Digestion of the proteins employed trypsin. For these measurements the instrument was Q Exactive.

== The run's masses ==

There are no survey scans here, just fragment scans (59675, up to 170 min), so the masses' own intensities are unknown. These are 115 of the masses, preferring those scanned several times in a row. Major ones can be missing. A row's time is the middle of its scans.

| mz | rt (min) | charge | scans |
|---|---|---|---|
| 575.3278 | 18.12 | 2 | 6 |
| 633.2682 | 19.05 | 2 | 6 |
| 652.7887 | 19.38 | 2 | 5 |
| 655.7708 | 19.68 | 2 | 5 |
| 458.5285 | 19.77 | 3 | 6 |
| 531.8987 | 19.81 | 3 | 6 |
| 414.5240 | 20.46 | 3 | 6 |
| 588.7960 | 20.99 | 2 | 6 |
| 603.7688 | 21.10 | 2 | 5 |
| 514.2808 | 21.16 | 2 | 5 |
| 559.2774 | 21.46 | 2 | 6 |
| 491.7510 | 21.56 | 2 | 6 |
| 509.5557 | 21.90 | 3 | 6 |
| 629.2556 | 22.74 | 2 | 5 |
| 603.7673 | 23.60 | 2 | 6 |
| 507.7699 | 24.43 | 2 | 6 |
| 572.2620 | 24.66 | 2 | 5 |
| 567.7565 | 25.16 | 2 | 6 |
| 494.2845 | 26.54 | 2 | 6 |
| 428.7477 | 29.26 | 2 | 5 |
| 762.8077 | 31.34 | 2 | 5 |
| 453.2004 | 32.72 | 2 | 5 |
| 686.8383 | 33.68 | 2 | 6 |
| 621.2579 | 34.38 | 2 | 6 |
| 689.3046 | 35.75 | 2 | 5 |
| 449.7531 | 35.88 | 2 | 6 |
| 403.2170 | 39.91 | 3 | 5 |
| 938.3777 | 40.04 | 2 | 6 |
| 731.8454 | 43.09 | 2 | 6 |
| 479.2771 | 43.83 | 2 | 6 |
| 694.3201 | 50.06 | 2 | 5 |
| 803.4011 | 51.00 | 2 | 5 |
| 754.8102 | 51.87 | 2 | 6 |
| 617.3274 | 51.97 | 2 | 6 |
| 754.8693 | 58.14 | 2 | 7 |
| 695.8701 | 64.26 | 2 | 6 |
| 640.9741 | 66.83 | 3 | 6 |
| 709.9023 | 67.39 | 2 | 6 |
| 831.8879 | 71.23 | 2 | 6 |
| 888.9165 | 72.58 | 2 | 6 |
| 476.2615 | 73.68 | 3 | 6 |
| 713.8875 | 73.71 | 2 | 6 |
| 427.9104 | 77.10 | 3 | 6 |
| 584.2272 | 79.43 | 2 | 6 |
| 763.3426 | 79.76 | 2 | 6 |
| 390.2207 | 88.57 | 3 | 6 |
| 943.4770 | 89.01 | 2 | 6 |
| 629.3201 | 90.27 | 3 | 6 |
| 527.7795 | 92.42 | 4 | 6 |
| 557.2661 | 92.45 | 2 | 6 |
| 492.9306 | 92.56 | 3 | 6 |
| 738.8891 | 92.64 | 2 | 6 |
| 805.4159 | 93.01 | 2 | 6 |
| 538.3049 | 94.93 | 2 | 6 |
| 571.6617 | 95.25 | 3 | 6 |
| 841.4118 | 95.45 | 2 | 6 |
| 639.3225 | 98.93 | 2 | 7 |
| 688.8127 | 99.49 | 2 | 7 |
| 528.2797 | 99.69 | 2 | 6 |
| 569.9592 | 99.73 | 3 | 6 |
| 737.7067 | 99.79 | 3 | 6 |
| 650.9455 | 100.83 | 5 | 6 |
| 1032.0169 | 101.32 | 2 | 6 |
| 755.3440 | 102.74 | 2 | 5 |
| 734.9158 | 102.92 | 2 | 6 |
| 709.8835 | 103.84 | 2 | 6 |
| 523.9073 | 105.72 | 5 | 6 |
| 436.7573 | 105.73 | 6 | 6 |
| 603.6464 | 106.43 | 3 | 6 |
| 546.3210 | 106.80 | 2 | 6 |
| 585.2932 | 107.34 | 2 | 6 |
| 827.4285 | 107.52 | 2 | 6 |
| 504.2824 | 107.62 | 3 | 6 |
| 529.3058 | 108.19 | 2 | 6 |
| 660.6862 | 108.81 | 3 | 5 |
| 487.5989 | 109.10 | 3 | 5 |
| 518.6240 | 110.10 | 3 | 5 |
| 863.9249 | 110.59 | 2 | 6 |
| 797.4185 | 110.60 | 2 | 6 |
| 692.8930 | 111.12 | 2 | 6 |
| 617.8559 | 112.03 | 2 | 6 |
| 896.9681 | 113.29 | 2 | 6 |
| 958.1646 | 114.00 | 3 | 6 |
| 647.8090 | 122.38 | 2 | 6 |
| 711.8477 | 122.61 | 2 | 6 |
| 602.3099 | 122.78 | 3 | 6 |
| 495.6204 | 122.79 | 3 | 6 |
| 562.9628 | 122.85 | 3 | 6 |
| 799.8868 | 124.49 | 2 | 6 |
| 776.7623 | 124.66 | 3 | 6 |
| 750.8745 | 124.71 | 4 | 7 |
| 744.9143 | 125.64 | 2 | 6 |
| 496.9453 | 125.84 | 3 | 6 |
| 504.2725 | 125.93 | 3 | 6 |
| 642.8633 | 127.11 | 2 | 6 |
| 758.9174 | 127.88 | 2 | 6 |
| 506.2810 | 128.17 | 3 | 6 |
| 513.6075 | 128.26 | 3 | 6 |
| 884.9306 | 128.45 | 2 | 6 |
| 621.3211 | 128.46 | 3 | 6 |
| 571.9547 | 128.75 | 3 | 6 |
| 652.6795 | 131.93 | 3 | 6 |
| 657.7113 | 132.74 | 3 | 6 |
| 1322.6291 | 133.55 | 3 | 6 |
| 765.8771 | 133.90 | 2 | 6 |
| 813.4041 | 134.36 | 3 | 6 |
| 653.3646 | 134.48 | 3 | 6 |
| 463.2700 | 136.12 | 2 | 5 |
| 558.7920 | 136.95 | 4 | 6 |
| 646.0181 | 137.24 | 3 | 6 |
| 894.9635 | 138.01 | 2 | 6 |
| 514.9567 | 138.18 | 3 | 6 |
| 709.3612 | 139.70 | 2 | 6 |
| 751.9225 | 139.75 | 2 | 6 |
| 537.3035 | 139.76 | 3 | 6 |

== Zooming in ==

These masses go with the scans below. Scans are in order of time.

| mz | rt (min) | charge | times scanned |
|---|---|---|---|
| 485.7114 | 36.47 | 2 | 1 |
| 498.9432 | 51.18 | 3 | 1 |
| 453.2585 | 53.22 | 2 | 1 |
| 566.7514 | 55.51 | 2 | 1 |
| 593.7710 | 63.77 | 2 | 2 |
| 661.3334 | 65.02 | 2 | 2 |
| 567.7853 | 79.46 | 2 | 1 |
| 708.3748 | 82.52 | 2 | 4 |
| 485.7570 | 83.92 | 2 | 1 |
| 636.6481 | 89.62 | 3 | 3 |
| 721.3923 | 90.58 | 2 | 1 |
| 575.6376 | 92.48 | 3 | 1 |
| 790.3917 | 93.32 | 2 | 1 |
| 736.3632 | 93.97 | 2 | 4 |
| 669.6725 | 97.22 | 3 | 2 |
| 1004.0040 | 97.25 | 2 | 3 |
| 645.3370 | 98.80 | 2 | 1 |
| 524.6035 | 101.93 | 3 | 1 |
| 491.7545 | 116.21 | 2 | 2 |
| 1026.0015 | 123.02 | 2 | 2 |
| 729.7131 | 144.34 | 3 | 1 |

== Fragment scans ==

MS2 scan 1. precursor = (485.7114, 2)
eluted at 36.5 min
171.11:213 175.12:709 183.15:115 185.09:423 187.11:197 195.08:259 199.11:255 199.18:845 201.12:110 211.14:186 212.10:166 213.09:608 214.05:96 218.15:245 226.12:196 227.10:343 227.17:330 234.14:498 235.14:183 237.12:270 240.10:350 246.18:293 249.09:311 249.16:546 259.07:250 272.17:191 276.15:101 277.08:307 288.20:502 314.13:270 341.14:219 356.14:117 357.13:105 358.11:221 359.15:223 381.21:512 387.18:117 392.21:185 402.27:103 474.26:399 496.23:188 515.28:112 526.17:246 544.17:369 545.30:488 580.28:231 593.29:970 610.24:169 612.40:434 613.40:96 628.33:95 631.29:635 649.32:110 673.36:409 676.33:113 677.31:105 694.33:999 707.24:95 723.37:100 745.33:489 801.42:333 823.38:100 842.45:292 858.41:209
Best candidate: none found

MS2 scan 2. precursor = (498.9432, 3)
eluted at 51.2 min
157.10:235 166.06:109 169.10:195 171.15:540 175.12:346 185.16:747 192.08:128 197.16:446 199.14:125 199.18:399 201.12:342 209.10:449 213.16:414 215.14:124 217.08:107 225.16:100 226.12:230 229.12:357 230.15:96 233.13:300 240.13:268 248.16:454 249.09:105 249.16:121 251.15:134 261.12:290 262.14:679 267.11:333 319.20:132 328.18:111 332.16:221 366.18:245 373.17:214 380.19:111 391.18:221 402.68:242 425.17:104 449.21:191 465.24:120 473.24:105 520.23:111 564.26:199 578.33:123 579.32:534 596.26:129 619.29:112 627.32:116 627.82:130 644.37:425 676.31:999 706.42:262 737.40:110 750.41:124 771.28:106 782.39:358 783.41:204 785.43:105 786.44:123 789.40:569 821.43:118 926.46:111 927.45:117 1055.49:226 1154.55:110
Best candidate: KIVVEHLGVEEDK
Confidence: 99%
Fragment assignments: 225.16 -> b2-NH3; 262.14 -> y2; 328.18 -> internal-VVE; 366.18 -> internal-VEH; 373.17 -> y3-H2O; 380.19 -> internal-EHL; 391.18 -> y3; 465.24 -> internal-VVEH; 520.23 -> y4; 619.29 -> y5; 627.32 -> y11 2+; 627.82 -> y11 2+ M+1; 676.31 -> y6; 706.42 -> b6; 789.40 -> y7; 926.46 -> y8; 1055.49 -> y9; 1154.55 -> y10

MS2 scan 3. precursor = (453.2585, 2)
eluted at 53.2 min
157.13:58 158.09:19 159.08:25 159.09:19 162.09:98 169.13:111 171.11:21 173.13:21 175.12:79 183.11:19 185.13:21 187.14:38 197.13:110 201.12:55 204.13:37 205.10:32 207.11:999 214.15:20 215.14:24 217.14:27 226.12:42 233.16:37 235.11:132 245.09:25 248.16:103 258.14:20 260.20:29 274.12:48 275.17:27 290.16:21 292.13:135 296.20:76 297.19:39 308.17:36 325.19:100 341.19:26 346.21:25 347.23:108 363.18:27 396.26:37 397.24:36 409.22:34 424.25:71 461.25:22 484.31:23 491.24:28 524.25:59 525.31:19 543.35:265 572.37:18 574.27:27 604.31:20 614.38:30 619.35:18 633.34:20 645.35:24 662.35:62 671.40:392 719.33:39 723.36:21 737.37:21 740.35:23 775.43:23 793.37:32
Best candidate: SFGAPVVTK
Confidence: 75%
Lower-ranked matches: anything else (prob. 25%)
Fragment assignments: 169.13 -> internal-PV-CO; 173.13 -> internal-VT-CO; 183.11 -> internal-VT-H2O; 197.13 -> internal-PV; 201.12 -> internal-VT; 205.10 -> internal-FG; 207.11 -> a2; 215.14 -> y4-NH3 2+; 226.12 -> internal-GAP; 235.11 -> b2; 248.16 -> y2; 274.12 -> b3-H2O; 292.13 -> b3; 296.20 -> internal-PVV; 325.19 -> internal-GAPV; 347.23 -> y3; 397.24 -> internal-PVVT; 543.35 -> y5; 614.38 -> y6; 671.40 -> y7

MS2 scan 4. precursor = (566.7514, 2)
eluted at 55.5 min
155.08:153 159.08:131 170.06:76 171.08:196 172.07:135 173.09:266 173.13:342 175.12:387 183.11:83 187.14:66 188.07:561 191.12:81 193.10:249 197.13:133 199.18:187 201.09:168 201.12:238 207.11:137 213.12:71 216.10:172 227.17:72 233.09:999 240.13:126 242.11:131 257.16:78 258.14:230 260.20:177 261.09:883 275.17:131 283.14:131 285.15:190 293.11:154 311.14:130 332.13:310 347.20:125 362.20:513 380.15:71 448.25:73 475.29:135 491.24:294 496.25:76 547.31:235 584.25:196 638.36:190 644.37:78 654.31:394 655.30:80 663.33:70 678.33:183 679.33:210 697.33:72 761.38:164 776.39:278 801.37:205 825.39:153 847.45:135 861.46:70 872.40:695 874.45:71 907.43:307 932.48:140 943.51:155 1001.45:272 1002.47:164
Best candidate: MEAFYESQK
Confidence: 99%
Fragment assignments: 233.09 -> a2; 257.16 -> y2-H2O; 258.14 -> y2-NH3; 261.09 -> b2; 275.17 -> y2; 332.13 -> b3; 362.20 -> y3; 491.24 -> y4; 654.31 -> y5; 801.37 -> y6; 872.40 -> y7; 1001.45 -> y8

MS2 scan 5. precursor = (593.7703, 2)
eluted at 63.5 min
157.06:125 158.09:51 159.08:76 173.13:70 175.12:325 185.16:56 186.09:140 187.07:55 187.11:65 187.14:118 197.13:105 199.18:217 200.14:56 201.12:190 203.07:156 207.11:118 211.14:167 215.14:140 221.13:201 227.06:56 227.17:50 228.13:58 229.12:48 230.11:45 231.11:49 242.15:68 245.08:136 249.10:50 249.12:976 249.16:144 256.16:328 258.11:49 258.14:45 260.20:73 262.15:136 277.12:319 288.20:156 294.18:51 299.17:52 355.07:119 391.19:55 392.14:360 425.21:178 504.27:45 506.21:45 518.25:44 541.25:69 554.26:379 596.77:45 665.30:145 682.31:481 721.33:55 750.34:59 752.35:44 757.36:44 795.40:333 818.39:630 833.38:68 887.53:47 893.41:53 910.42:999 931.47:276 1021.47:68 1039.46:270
Best candidate: FEDLQEYSR
Confidence: 99%
Fragment assignments: 158.09 -> y1-NH3; 175.12 -> y1; 201.12 -> internal-DL-CO; 227.06 -> internal-ED-H2O; 229.12 -> internal-DL; 230.11 -> internal-QE-CO; 242.15 -> internal-LQ; 245.08 -> internal-ED; 249.12 -> a2; 258.11 -> internal-QE; 262.15 -> y2; 277.12 -> b2; 392.14 -> b3; 425.21 -> y3; 554.26 -> y4; 682.31 -> y5; 795.40 -> y6; 910.42 -> y7; 1039.46 -> y8

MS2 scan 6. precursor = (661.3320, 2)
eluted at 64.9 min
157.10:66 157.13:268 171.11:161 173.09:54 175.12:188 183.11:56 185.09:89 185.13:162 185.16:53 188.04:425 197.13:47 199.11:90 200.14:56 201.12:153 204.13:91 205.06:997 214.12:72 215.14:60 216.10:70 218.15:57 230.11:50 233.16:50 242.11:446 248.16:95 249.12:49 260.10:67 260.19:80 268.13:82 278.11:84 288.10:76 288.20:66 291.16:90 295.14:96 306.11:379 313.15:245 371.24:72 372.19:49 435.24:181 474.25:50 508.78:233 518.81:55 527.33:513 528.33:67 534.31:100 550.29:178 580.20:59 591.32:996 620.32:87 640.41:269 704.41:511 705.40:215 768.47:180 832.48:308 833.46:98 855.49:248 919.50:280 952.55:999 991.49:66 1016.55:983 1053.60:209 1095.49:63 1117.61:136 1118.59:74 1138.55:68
Best candidate: GM[Oxidation]TPSQIGVM[Oxidation]LR
Confidence: 99%
Fragment assignments: 157.10 -> internal-GV; 171.11 -> internal-IG; 175.12 -> y1; 185.09 -> internal-PS; 199.11 -> internal-TP; 205.06 -> b2; 216.10 -> internal-SQ; 242.11 -> b3-CH4SO; 278.11 -> a3; 288.10 -> b3-H2O; 288.20 -> y2; 295.14 -> internal-PSQ-H2O; 306.11 -> b3; 313.15 -> internal-PSQ; 371.24 -> y3-CH4SO; 435.24 -> y3; 508.78 -> y9 2+; 527.33 -> y5-CH4SO; 534.31 -> y4; 550.29 -> y10-H2O 2+; 591.32 -> y5; 640.41 -> y6-CH4SO; 704.41 -> y6; 768.47 -> y7-CH4SO; 855.49 -> y8-CH4SO; 919.50 -> y8; 952.55 -> y9-CH4SO; 1016.55 -> y9; 1053.60 -> y10-CH4SO

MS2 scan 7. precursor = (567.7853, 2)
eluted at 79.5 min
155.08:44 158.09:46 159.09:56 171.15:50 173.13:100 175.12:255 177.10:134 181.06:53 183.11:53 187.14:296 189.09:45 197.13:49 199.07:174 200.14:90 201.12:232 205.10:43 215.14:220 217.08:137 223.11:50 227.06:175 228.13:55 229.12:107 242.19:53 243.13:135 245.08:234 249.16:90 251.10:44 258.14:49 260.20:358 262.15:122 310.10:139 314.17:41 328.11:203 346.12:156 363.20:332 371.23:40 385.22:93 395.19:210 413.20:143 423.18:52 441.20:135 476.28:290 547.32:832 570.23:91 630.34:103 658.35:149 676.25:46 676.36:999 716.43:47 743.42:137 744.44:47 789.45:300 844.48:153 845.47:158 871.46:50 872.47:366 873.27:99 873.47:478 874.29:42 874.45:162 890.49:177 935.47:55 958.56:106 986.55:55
Best candidate: EDTIEALTSR
Confidence: 99%
Fragment assignments: 158.09 -> y1-NH3; 175.12 -> y1; 187.14 -> internal-TI-CO; 189.09 -> internal-TS; 197.13 -> internal-TI-H2O; 215.14 -> internal-TI; 217.08 -> a2; 227.06 -> b2-H2O; 243.13 -> internal-IE; 245.08 -> b2; 262.15 -> y2; 314.17 -> internal-IEA; 328.11 -> b3-H2O; 346.12 -> b3; 363.20 -> y3; 441.20 -> b4-H2O; 476.28 -> y4; 547.32 -> y5; 570.23 -> b5-H2O; 658.35 -> y6-H2O; 676.36 -> y6; 789.45 -> y7; 873.47 -> y8-NH3; 890.49 -> y8

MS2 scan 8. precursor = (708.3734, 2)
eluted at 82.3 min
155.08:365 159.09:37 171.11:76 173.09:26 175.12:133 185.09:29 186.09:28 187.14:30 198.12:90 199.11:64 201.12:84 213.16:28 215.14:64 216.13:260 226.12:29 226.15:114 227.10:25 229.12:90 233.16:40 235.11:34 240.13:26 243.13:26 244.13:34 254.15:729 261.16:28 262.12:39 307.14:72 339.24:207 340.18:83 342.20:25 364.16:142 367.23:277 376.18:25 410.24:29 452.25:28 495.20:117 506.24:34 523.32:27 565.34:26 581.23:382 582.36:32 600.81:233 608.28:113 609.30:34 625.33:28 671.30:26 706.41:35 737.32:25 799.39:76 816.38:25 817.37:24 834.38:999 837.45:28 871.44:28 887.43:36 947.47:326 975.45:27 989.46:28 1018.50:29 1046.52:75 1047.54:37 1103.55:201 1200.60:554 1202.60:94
Best candidate: SKPGVLPELMGC[Carbamidomethyl]K
Confidence: 99%
Fragment assignments: 155.08 -> internal-PG; 198.12 -> b2-H2O; 199.11 -> b2-NH3; 213.16 -> internal-VL; 215.14 -> internal-EL-CO; 216.13 -> b2; 226.15 -> internal-KP; 227.10 -> internal-PE; 243.13 -> internal-EL; 254.15 -> internal-PGV; 307.14 -> y2; 340.18 -> internal-LPE; 364.16 -> y3; 367.23 -> internal-PGVL; 452.25 -> b5-NH3; 495.20 -> y4; 565.34 -> b6-NH3; 582.36 -> b6; 600.81 -> y11 2+; 608.28 -> y5; 737.32 -> y6; 834.38 -> y7; 947.47 -> y8; 1046.52 -> y9; 1103.55 -> y10; 1200.60 -> y11

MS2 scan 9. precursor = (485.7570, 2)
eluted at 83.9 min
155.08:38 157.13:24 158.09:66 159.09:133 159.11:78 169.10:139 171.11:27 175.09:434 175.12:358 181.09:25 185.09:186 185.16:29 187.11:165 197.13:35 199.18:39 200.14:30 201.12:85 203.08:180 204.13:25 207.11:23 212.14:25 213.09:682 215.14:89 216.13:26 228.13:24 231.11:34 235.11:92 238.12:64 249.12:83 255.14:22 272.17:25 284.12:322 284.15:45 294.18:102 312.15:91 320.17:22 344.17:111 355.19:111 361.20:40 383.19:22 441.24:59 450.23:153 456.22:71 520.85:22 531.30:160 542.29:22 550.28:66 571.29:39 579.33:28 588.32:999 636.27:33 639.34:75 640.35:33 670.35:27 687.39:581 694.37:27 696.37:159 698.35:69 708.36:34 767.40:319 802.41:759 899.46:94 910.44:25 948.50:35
Best candidate: APDVGGLWR
Confidence: 99%
Fragment assignments: 158.09 -> y1-NH3; 159.09 -> imm(W); 169.10 -> b2; 171.11 -> internal-GL; 175.12 -> y1; 185.09 -> internal-PD-CO; 213.09 -> internal-PD; 228.13 -> internal-GGL; 284.12 -> b3; 312.15 -> internal-PDV; 344.17 -> y2-NH3; 355.19 -> a4; 361.20 -> y2; 383.19 -> b4; 450.23 -> y8 2+; 531.30 -> y4; 571.29 -> y5-NH3; 588.32 -> y5; 687.39 -> y6; 802.41 -> y7; 899.46 -> y8

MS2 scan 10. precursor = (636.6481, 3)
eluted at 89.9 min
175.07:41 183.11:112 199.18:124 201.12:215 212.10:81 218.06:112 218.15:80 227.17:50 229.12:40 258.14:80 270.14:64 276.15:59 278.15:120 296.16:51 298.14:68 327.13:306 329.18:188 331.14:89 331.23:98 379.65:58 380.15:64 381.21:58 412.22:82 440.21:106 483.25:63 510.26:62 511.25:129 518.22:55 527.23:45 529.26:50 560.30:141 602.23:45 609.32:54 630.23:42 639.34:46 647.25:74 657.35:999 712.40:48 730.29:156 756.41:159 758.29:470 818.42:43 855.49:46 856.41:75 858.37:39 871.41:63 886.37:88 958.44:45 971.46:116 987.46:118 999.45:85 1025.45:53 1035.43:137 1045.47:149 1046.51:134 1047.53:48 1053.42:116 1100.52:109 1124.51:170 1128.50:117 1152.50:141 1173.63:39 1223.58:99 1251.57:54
Best candidate: no confident match

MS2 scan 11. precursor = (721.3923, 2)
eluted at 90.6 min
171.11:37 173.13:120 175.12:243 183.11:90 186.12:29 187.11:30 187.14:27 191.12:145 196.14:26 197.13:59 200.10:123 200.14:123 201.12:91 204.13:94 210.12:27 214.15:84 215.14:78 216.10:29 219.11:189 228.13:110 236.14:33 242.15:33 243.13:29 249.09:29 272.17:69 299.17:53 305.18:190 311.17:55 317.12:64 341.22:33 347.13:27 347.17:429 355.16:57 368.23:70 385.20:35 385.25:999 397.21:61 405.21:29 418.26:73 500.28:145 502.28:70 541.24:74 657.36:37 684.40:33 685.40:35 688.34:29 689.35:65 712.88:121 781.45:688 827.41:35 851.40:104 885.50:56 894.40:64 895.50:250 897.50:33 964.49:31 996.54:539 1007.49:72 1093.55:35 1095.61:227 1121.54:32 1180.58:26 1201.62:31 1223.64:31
Best candidate: FAQVTNPAIDPLR
Confidence: 98%
Fragment assignments: 173.13 -> internal-VT-CO; 175.12 -> y1; 183.11 -> internal-VT-H2O; 191.12 -> a2; 200.10 -> internal-AQ; 200.14 -> internal-QV-CO; 201.12 -> internal-VT; 216.10 -> internal-TN; 219.11 -> b2; 228.13 -> internal-QV; 299.17 -> internal-AQV; 347.17 -> b3; 368.23 -> y3-NH3; 385.25 -> y3; 397.21 -> internal-PAID; 500.28 -> y4; 684.40 -> y6; 712.88 -> precursor-NH3 2+; 781.45 -> y7; 895.50 -> y8; 996.54 -> y9; 1095.61 -> y10

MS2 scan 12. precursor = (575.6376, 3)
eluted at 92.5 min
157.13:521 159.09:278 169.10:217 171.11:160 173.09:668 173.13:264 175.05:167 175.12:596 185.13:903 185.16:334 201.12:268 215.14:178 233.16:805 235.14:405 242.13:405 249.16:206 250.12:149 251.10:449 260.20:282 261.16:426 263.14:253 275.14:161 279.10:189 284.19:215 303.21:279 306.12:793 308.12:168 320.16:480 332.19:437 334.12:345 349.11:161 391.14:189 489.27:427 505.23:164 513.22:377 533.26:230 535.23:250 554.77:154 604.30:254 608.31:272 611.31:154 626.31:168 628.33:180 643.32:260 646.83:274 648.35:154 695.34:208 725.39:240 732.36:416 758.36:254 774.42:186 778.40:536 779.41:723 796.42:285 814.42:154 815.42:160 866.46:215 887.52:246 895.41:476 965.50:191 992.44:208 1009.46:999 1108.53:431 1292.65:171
Best candidate: TAFIALVNYQDGEKR
Confidence: 99%
Fragment assignments: 173.09 -> b2; 175.12 -> y1; 284.19 -> internal-ALV; 303.21 -> y2; 320.16 -> b3; 332.19 -> internal-AFI; 489.27 -> y4; 505.23 -> y8 2+; 554.77 -> y9 2+; 604.30 -> y5; 611.31 -> y10 2+; 646.83 -> y11 2+; 732.36 -> y6; 895.41 -> y7; 992.44 -> y8-NH3; 1009.46 -> y8; 1108.53 -> y9; 1292.65 -> y11

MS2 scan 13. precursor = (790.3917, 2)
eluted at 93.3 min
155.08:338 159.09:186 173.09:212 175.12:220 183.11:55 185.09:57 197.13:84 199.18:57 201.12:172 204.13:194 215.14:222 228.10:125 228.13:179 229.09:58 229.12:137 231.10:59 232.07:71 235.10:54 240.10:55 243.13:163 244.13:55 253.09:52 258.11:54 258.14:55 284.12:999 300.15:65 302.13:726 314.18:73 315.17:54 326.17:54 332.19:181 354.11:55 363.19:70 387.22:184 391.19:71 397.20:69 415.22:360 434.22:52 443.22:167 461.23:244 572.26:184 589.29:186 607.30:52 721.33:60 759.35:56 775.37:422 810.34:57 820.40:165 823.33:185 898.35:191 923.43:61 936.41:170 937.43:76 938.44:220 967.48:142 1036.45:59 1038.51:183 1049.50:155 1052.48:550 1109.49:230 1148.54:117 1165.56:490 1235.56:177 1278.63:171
Best candidate: ATEIINYWQEQGK
Confidence: 99%
Fragment assignments: 155.08 -> b2-H2O; 159.09 -> imm(W); 173.09 -> b2; 204.13 -> y2; 215.14 -> internal-EI-CO; 228.13 -> internal-IN; 231.10 -> internal-TE; 240.10 -> internal-QE-H2O; 243.13 -> internal-EI; 258.11 -> internal-QE; 284.12 -> b3-H2O; 302.13 -> b3; 314.18 -> y3-H2O; 315.17 -> y3-NH3; 332.19 -> y3; 387.22 -> a4; 391.19 -> internal-INY; 397.20 -> b4-H2O; 415.22 -> b4; 443.22 -> y4-H2O; 461.23 -> y4; 572.26 -> y5-NH3; 589.29 -> y5; 775.37 -> y6; 938.44 -> y7; 1052.48 -> y8; 1165.56 -> y9; 1278.63 -> y10

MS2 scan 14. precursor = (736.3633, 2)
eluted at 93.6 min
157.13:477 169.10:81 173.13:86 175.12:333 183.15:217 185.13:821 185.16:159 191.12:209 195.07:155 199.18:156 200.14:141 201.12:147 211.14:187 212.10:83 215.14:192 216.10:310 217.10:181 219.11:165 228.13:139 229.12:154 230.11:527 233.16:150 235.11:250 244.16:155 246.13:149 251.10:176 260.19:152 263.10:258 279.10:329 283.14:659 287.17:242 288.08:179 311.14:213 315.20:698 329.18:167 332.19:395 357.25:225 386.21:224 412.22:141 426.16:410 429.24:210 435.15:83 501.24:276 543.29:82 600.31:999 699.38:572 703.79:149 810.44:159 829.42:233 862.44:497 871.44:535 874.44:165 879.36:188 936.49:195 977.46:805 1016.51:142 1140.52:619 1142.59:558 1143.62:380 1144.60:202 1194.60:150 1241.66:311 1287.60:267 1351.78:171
Best candidate: LAFYDYVGNNPAK
Confidence: 99%
Fragment assignments: 157.13 -> a2; 185.13 -> b2; 200.14 -> y2-H2O; 201.12 -> y2-NH3; 315.20 -> y3; 332.19 -> b3; 412.22 -> y4-NH3; 426.16 -> internal-FYD; 429.24 -> y4; 543.29 -> y5; 600.31 -> y6; 699.38 -> y7; 862.44 -> y8; 977.46 -> y9; 1140.52 -> y10; 1287.60 -> y11

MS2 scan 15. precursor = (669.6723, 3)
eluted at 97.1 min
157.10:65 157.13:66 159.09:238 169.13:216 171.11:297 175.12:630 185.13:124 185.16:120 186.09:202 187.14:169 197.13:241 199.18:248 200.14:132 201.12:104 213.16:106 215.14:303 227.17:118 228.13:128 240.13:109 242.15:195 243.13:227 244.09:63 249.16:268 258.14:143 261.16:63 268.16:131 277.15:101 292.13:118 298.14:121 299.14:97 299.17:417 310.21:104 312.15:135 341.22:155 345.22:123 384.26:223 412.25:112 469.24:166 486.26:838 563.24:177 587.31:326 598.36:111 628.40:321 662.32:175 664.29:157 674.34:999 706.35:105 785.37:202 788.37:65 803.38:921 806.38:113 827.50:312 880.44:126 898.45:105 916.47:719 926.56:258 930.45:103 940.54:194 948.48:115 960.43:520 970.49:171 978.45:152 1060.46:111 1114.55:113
Best candidate: VGYQDVGSATILESTPVDR
Confidence: 99%
Fragment assignments: 157.10 -> b2; 169.13 -> internal-PV-CO; 175.12 -> y1; 187.14 -> internal-TI-CO; 197.13 -> internal-PV; 199.18 -> internal-IL-CO; 215.14 -> internal-TI; 227.17 -> internal-IL; 243.13 -> internal-LE; 244.09 -> internal-QD; 292.13 -> internal-YQ; 312.15 -> internal-PVD; 469.24 -> y4-NH3; 486.26 -> y4; 563.24 -> b5; 587.31 -> y5; 662.32 -> b6; 674.34 -> y6; 785.37 -> y7-H2O; 803.38 -> y7; 898.45 -> y8-H2O; 916.47 -> y8; 960.43 -> b10-H2O; 978.45 -> b10

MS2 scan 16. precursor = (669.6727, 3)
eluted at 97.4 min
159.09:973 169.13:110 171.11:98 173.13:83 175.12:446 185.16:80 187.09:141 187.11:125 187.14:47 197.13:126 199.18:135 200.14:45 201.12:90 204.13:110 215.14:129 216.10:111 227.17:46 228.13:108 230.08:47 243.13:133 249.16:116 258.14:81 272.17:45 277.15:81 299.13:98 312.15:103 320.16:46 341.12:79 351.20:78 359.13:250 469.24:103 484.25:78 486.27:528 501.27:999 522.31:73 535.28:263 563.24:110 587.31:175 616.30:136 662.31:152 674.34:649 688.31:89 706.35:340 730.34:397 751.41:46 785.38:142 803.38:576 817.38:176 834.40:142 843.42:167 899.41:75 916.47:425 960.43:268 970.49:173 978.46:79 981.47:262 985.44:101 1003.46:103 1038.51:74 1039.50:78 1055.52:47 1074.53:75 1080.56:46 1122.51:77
The same precursor as scan 15 and at about the same time. Shared peaks include that scan's b6, b10, y1, y4, y5, y6, y7 and y8.
Best candidate: VGYQDVGSATILESTPVDR
Confidence: 99%
Fragment assignments: 175.12 -> y1; 216.10 -> internal-GSA; 312.15 -> internal-PVD; 320.16 -> b3; 469.24 -> y4-NH3; 486.27 -> y4; 563.24 -> b5; 587.31 -> y5; 662.31 -> b6; 674.34 -> y6; 785.38 -> y7-H2O; 803.38 -> y7; 916.47 -> y8; 960.43 -> b10-H2O; 978.46 -> b10

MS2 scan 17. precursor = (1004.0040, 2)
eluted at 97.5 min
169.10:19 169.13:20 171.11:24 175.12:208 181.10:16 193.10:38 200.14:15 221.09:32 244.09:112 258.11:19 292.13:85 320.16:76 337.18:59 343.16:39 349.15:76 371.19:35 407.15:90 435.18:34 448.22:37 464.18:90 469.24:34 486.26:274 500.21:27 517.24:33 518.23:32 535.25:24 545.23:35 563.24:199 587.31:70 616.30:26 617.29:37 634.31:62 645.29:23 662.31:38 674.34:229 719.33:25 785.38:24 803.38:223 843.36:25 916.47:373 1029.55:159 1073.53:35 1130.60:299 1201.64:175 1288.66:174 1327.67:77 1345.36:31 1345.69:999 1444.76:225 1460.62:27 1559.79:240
Same neutral mass as scan 15, in a different charge state and at about the same time. The peaks in common include that scan's b5, b6, y1, y4, y5, y6, y7 and y8.
Best candidate: VGYQDVGSATILESTPVDR
Confidence: 99%
Fragment assignments: 175.12 -> y1; 193.10 -> internal-GY-CO; 221.09 -> internal-GY; 244.09 -> internal-QD; 292.13 -> internal-YQ; 320.16 -> b3; 343.16 -> internal-QDV; 349.15 -> internal-GYQ; 407.15 -> internal-YQD; 448.22 -> b4; 464.18 -> internal-GYQD; 469.24 -> y4-NH3; 486.26 -> y4; 535.25 -> a5; 545.23 -> b5-H2O; 563.24 -> b5; 587.31 -> y5; 634.31 -> a6; 645.29 -> b6-NH3; 662.31 -> b6; 674.34 -> y6; 719.33 -> b7; 803.38 -> y7; 916.47 -> y8; 1029.55 -> y9; 1130.60 -> y10; 1201.64 -> y11; 1288.66 -> y12; 1327.67 -> y13-H2O; 1345.69 -> y13; 1444.76 -> y14; 1559.79 -> y15

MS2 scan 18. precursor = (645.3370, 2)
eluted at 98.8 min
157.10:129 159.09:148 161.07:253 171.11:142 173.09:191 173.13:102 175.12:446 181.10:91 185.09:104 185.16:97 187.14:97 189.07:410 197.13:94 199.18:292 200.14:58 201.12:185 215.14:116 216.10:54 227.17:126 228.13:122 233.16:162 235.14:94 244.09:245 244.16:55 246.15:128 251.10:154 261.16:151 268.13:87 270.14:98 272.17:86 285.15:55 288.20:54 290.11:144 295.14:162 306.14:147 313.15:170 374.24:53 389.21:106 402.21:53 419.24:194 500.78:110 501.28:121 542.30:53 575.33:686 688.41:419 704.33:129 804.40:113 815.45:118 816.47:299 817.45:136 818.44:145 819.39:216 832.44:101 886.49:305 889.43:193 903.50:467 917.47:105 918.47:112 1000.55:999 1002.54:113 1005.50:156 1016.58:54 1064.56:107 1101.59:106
Best candidate: GMTPSQIGVMLR
Confidence: 99%
Fragment assignments: 157.10 -> internal-GV; 161.07 -> a2; 171.11 -> internal-IG; 175.12 -> y1; 185.09 -> internal-PS; 189.07 -> b2; 216.10 -> internal-SQ; 288.20 -> y2; 290.11 -> b3; 295.14 -> internal-PSQ-H2O; 313.15 -> internal-PSQ; 419.24 -> y3; 500.78 -> y9 2+; 501.28 -> y4-NH3; 542.30 -> y10-H2O 2+; 575.33 -> y5; 688.41 -> y6; 816.47 -> y7; 903.50 -> y8; 1000.55 -> y9; 1101.59 -> y10

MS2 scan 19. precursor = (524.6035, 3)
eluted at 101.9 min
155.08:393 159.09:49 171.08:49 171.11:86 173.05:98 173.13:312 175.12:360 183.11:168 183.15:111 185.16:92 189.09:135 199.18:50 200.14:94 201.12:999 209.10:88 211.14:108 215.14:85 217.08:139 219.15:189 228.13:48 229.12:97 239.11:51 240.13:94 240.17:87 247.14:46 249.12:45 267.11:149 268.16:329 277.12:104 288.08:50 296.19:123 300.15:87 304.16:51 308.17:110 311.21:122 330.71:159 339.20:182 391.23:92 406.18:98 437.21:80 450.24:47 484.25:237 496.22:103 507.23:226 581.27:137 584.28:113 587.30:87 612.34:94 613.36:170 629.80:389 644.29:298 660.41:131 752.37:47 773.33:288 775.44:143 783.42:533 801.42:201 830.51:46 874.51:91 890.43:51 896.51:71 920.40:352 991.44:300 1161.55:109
Best candidate: LSLPGLAFEHTAC[Carbamidomethyl]R
Confidence: 50%
Lower-ranked matches: ISLPGLAFEHTAC[Carbamidomethyl]R (prob. 50%)
The I/L forms fit the peaks equally well.
Fragment assignments (top candidate): 155.08 -> internal-PG; 171.11 -> internal-GL; 173.13 -> a2; 175.12 -> y1; 183.11 -> b2-H2O; 183.15 -> internal-LP-CO; 201.12 -> b2; 211.14 -> internal-LP; 239.11 -> internal-HT; 249.12 -> internal-FE-CO; 267.11 -> internal-EH; 268.16 -> internal-LPG; 277.12 -> internal-FE; 296.19 -> b3-H2O; 339.20 -> internal-PGLA; 406.18 -> y3; 496.22 -> y8 2+; 507.23 -> y4; 581.27 -> y10 2+; 629.80 -> y11 2+; 644.29 -> y5; 773.33 -> y6; 920.40 -> y7; 991.44 -> y8; 1161.55 -> y10

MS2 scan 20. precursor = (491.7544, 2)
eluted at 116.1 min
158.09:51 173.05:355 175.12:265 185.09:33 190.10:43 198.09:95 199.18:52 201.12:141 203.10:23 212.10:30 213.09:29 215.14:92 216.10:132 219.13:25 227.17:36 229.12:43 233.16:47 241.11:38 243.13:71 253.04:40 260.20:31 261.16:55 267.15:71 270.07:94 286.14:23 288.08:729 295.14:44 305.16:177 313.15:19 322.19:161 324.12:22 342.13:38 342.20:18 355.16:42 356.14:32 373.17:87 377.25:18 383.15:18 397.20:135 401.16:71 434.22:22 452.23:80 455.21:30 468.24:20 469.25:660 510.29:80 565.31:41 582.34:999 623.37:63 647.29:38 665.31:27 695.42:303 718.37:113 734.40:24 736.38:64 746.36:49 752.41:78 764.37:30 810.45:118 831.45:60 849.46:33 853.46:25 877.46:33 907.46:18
Best candidate: DAVDLFFR
Confidence: 40%
Lower-ranked matches: DAVDIFFR (prob. 40%); anything else (prob. 20%)
The I/L forms fit the peaks equally well.
Fragment assignments (top candidate): 158.09 -> y1-NH3; 175.12 -> y1; 286.14 -> b3; 305.16 -> y2-NH3; 322.19 -> y2; 373.17 -> a4; 383.15 -> b4-H2O; 401.16 -> b4; 452.23 -> y3-NH3; 469.25 -> y3; 565.31 -> y4-NH3; 582.34 -> y4; 849.46 -> y7-H2O

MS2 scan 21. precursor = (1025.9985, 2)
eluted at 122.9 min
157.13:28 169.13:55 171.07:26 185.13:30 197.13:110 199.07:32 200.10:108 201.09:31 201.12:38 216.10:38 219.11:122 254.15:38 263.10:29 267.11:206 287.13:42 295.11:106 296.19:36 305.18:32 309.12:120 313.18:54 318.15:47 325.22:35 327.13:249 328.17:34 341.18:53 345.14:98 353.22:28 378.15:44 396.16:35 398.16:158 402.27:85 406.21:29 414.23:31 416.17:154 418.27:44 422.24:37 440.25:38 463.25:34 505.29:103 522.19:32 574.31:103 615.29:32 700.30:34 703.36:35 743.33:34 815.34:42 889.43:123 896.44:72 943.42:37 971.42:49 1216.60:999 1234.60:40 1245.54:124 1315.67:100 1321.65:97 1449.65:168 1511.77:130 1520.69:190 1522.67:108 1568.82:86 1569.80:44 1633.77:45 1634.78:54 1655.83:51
Best candidate: YMTSGPVVPMVWEGDGVVK
Confidence: 99%
Fragment assignments: 254.15 -> internal-GPV; 267.11 -> a2; 295.11 -> b2; 296.19 -> internal-PVV; 328.17 -> internal-VPM; 341.18 -> internal-SGPV; 353.22 -> internal-GPVV; 378.15 -> b3-H2O; 396.16 -> b3; 402.27 -> y4; 522.19 -> b5-H2O; 574.31 -> y6; 700.30 -> internal-PMVWEG; 703.36 -> y7; 889.43 -> y8; 1216.60 -> y11; 1315.67 -> y12; 1511.77 -> y14; 1568.82 -> y15; 1655.83 -> y16

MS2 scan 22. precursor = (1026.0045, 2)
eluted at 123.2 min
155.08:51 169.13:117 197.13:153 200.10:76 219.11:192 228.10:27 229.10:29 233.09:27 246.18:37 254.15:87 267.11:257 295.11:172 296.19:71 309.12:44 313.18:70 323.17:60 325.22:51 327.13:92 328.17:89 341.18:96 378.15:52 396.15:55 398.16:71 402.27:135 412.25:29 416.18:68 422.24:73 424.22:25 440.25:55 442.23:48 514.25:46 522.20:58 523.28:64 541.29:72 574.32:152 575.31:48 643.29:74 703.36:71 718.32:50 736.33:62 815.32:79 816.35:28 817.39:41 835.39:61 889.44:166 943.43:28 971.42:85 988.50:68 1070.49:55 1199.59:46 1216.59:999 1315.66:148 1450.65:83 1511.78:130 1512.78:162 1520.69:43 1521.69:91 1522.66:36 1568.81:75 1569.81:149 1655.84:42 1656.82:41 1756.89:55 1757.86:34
The same precursor as scan 21 and at about the same time. Recurring here: scan 21's y6, y7, y8, y11, y12, y14, y15 and y16.
Best candidate: YMTSGPVVPMVWEGDGVVK
Confidence: 99%
Fragment assignments: 155.08 -> internal-GP; 169.13 -> internal-PV-CO; 197.13 -> internal-PV; 229.10 -> internal-PM; 233.09 -> internal-MT; 246.18 -> y2; 254.15 -> internal-GPV; 267.11 -> a2; 295.11 -> b2; 296.19 -> internal-PVV; 328.17 -> internal-VPM; 341.18 -> internal-SGPV; 378.15 -> b3-H2O; 396.15 -> b3; 402.27 -> y4; 514.25 -> internal-PMVW; 522.20 -> b5-H2O; 574.32 -> y6; 643.29 -> internal-PMVWE; 703.36 -> y7; 718.32 -> b7-H2O; 736.33 -> b7; 817.39 -> b8-H2O; 835.39 -> b8; 889.44 -> y8; 988.50 -> y9; 1216.59 -> y11; 1315.66 -> y12; 1511.78 -> y14; 1512.78 -> y14 M+1; 1568.81 -> y15; 1655.84 -> y16; 1756.89 -> y17

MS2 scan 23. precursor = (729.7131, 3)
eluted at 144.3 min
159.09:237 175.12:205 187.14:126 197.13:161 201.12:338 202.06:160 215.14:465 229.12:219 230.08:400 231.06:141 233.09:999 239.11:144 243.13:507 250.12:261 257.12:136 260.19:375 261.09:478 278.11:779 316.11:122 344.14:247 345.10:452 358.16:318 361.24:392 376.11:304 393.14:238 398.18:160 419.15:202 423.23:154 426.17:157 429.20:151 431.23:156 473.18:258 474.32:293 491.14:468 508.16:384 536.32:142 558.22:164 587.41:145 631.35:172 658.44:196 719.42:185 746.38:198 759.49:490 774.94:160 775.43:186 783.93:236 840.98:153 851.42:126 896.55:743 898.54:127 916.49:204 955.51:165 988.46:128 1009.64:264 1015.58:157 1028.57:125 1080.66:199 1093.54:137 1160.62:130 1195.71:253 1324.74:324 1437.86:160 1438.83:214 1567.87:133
Best candidate: YNDDIELEDAIHTAILTLK
Confidence: 99%
Fragment assignments: 187.14 -> internal-LT-CO; 197.13 -> internal-LT-H2O; 201.12 -> internal-DI-CO; 215.14 -> internal-LT; 229.12 -> internal-DI; 230.08 -> internal-ND; 231.06 -> internal-DD; 239.11 -> internal-HT; 243.13 -> internal-IE; 250.12 -> a2; 260.19 -> y2; 261.09 -> b2-NH3; 278.11 -> b2; 316.11 -> internal-EDA; 344.14 -> internal-DDI; 345.10 -> internal-NDD; 358.16 -> internal-DIE; 361.24 -> y3; 376.11 -> b3-NH3; 393.14 -> b3; 423.23 -> internal-AIHT; 429.20 -> internal-LEDA; 473.18 -> internal-DDIE; 474.32 -> y4; 491.14 -> b4-NH3; 508.16 -> b4; 587.41 -> y5; 658.44 -> y6; 719.42 -> y13 2+; 759.49 -> y7; 774.94 -> y14-H2O 2+; 775.43 -> y14-NH3 2+; 783.93 -> y14 2+; 896.55 -> y8; 955.51 -> y17 2+; 1009.64 -> y9; 1080.66 -> y10; 1195.71 -> y11; 1324.74 -> y12

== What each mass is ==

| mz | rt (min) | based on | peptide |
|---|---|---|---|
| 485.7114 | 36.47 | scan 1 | unassigned |
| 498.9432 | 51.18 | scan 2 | KIVVEHLGVEEDK |
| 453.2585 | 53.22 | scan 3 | SFGAPVVTK (uncertain) |
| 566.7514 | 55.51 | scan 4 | MEAFYESQK |
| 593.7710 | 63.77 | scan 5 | FEDLQEYSR |
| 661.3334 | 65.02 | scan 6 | GM[Oxidation]TPSQIGVM[Oxidation]LR |
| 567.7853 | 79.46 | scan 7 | EDTIEALTSR |
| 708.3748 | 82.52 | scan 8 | SKPGVLPELMGC[Carbamidomethyl]K |
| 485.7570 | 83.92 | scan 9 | APDVGGLWR |
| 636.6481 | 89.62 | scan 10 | unassigned |
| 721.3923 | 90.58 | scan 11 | FAQVTNPAIDPLR |
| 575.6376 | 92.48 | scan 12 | TAFIALVNYQDGEKR |
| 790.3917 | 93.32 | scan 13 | ATEIINYWQEQGK |
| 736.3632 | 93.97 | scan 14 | LAFYDYVGNNPAK |
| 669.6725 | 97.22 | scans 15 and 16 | VGYQDVGSATILESTPVDR |
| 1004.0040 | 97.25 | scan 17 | VGYQDVGSATILESTPVDR |
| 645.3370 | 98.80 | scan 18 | GMTPSQIGVMLR |
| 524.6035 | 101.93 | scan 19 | LSLPGLAFEHTAC[Carbamidomethyl]R (I or L uncertain) |
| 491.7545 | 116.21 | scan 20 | DAVDLFFR (I or L uncertain) |
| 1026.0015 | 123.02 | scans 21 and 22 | YMTSGPVVPMVWEGDGVVK |
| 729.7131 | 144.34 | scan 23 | YNDDIELEDAIHTAILTLK |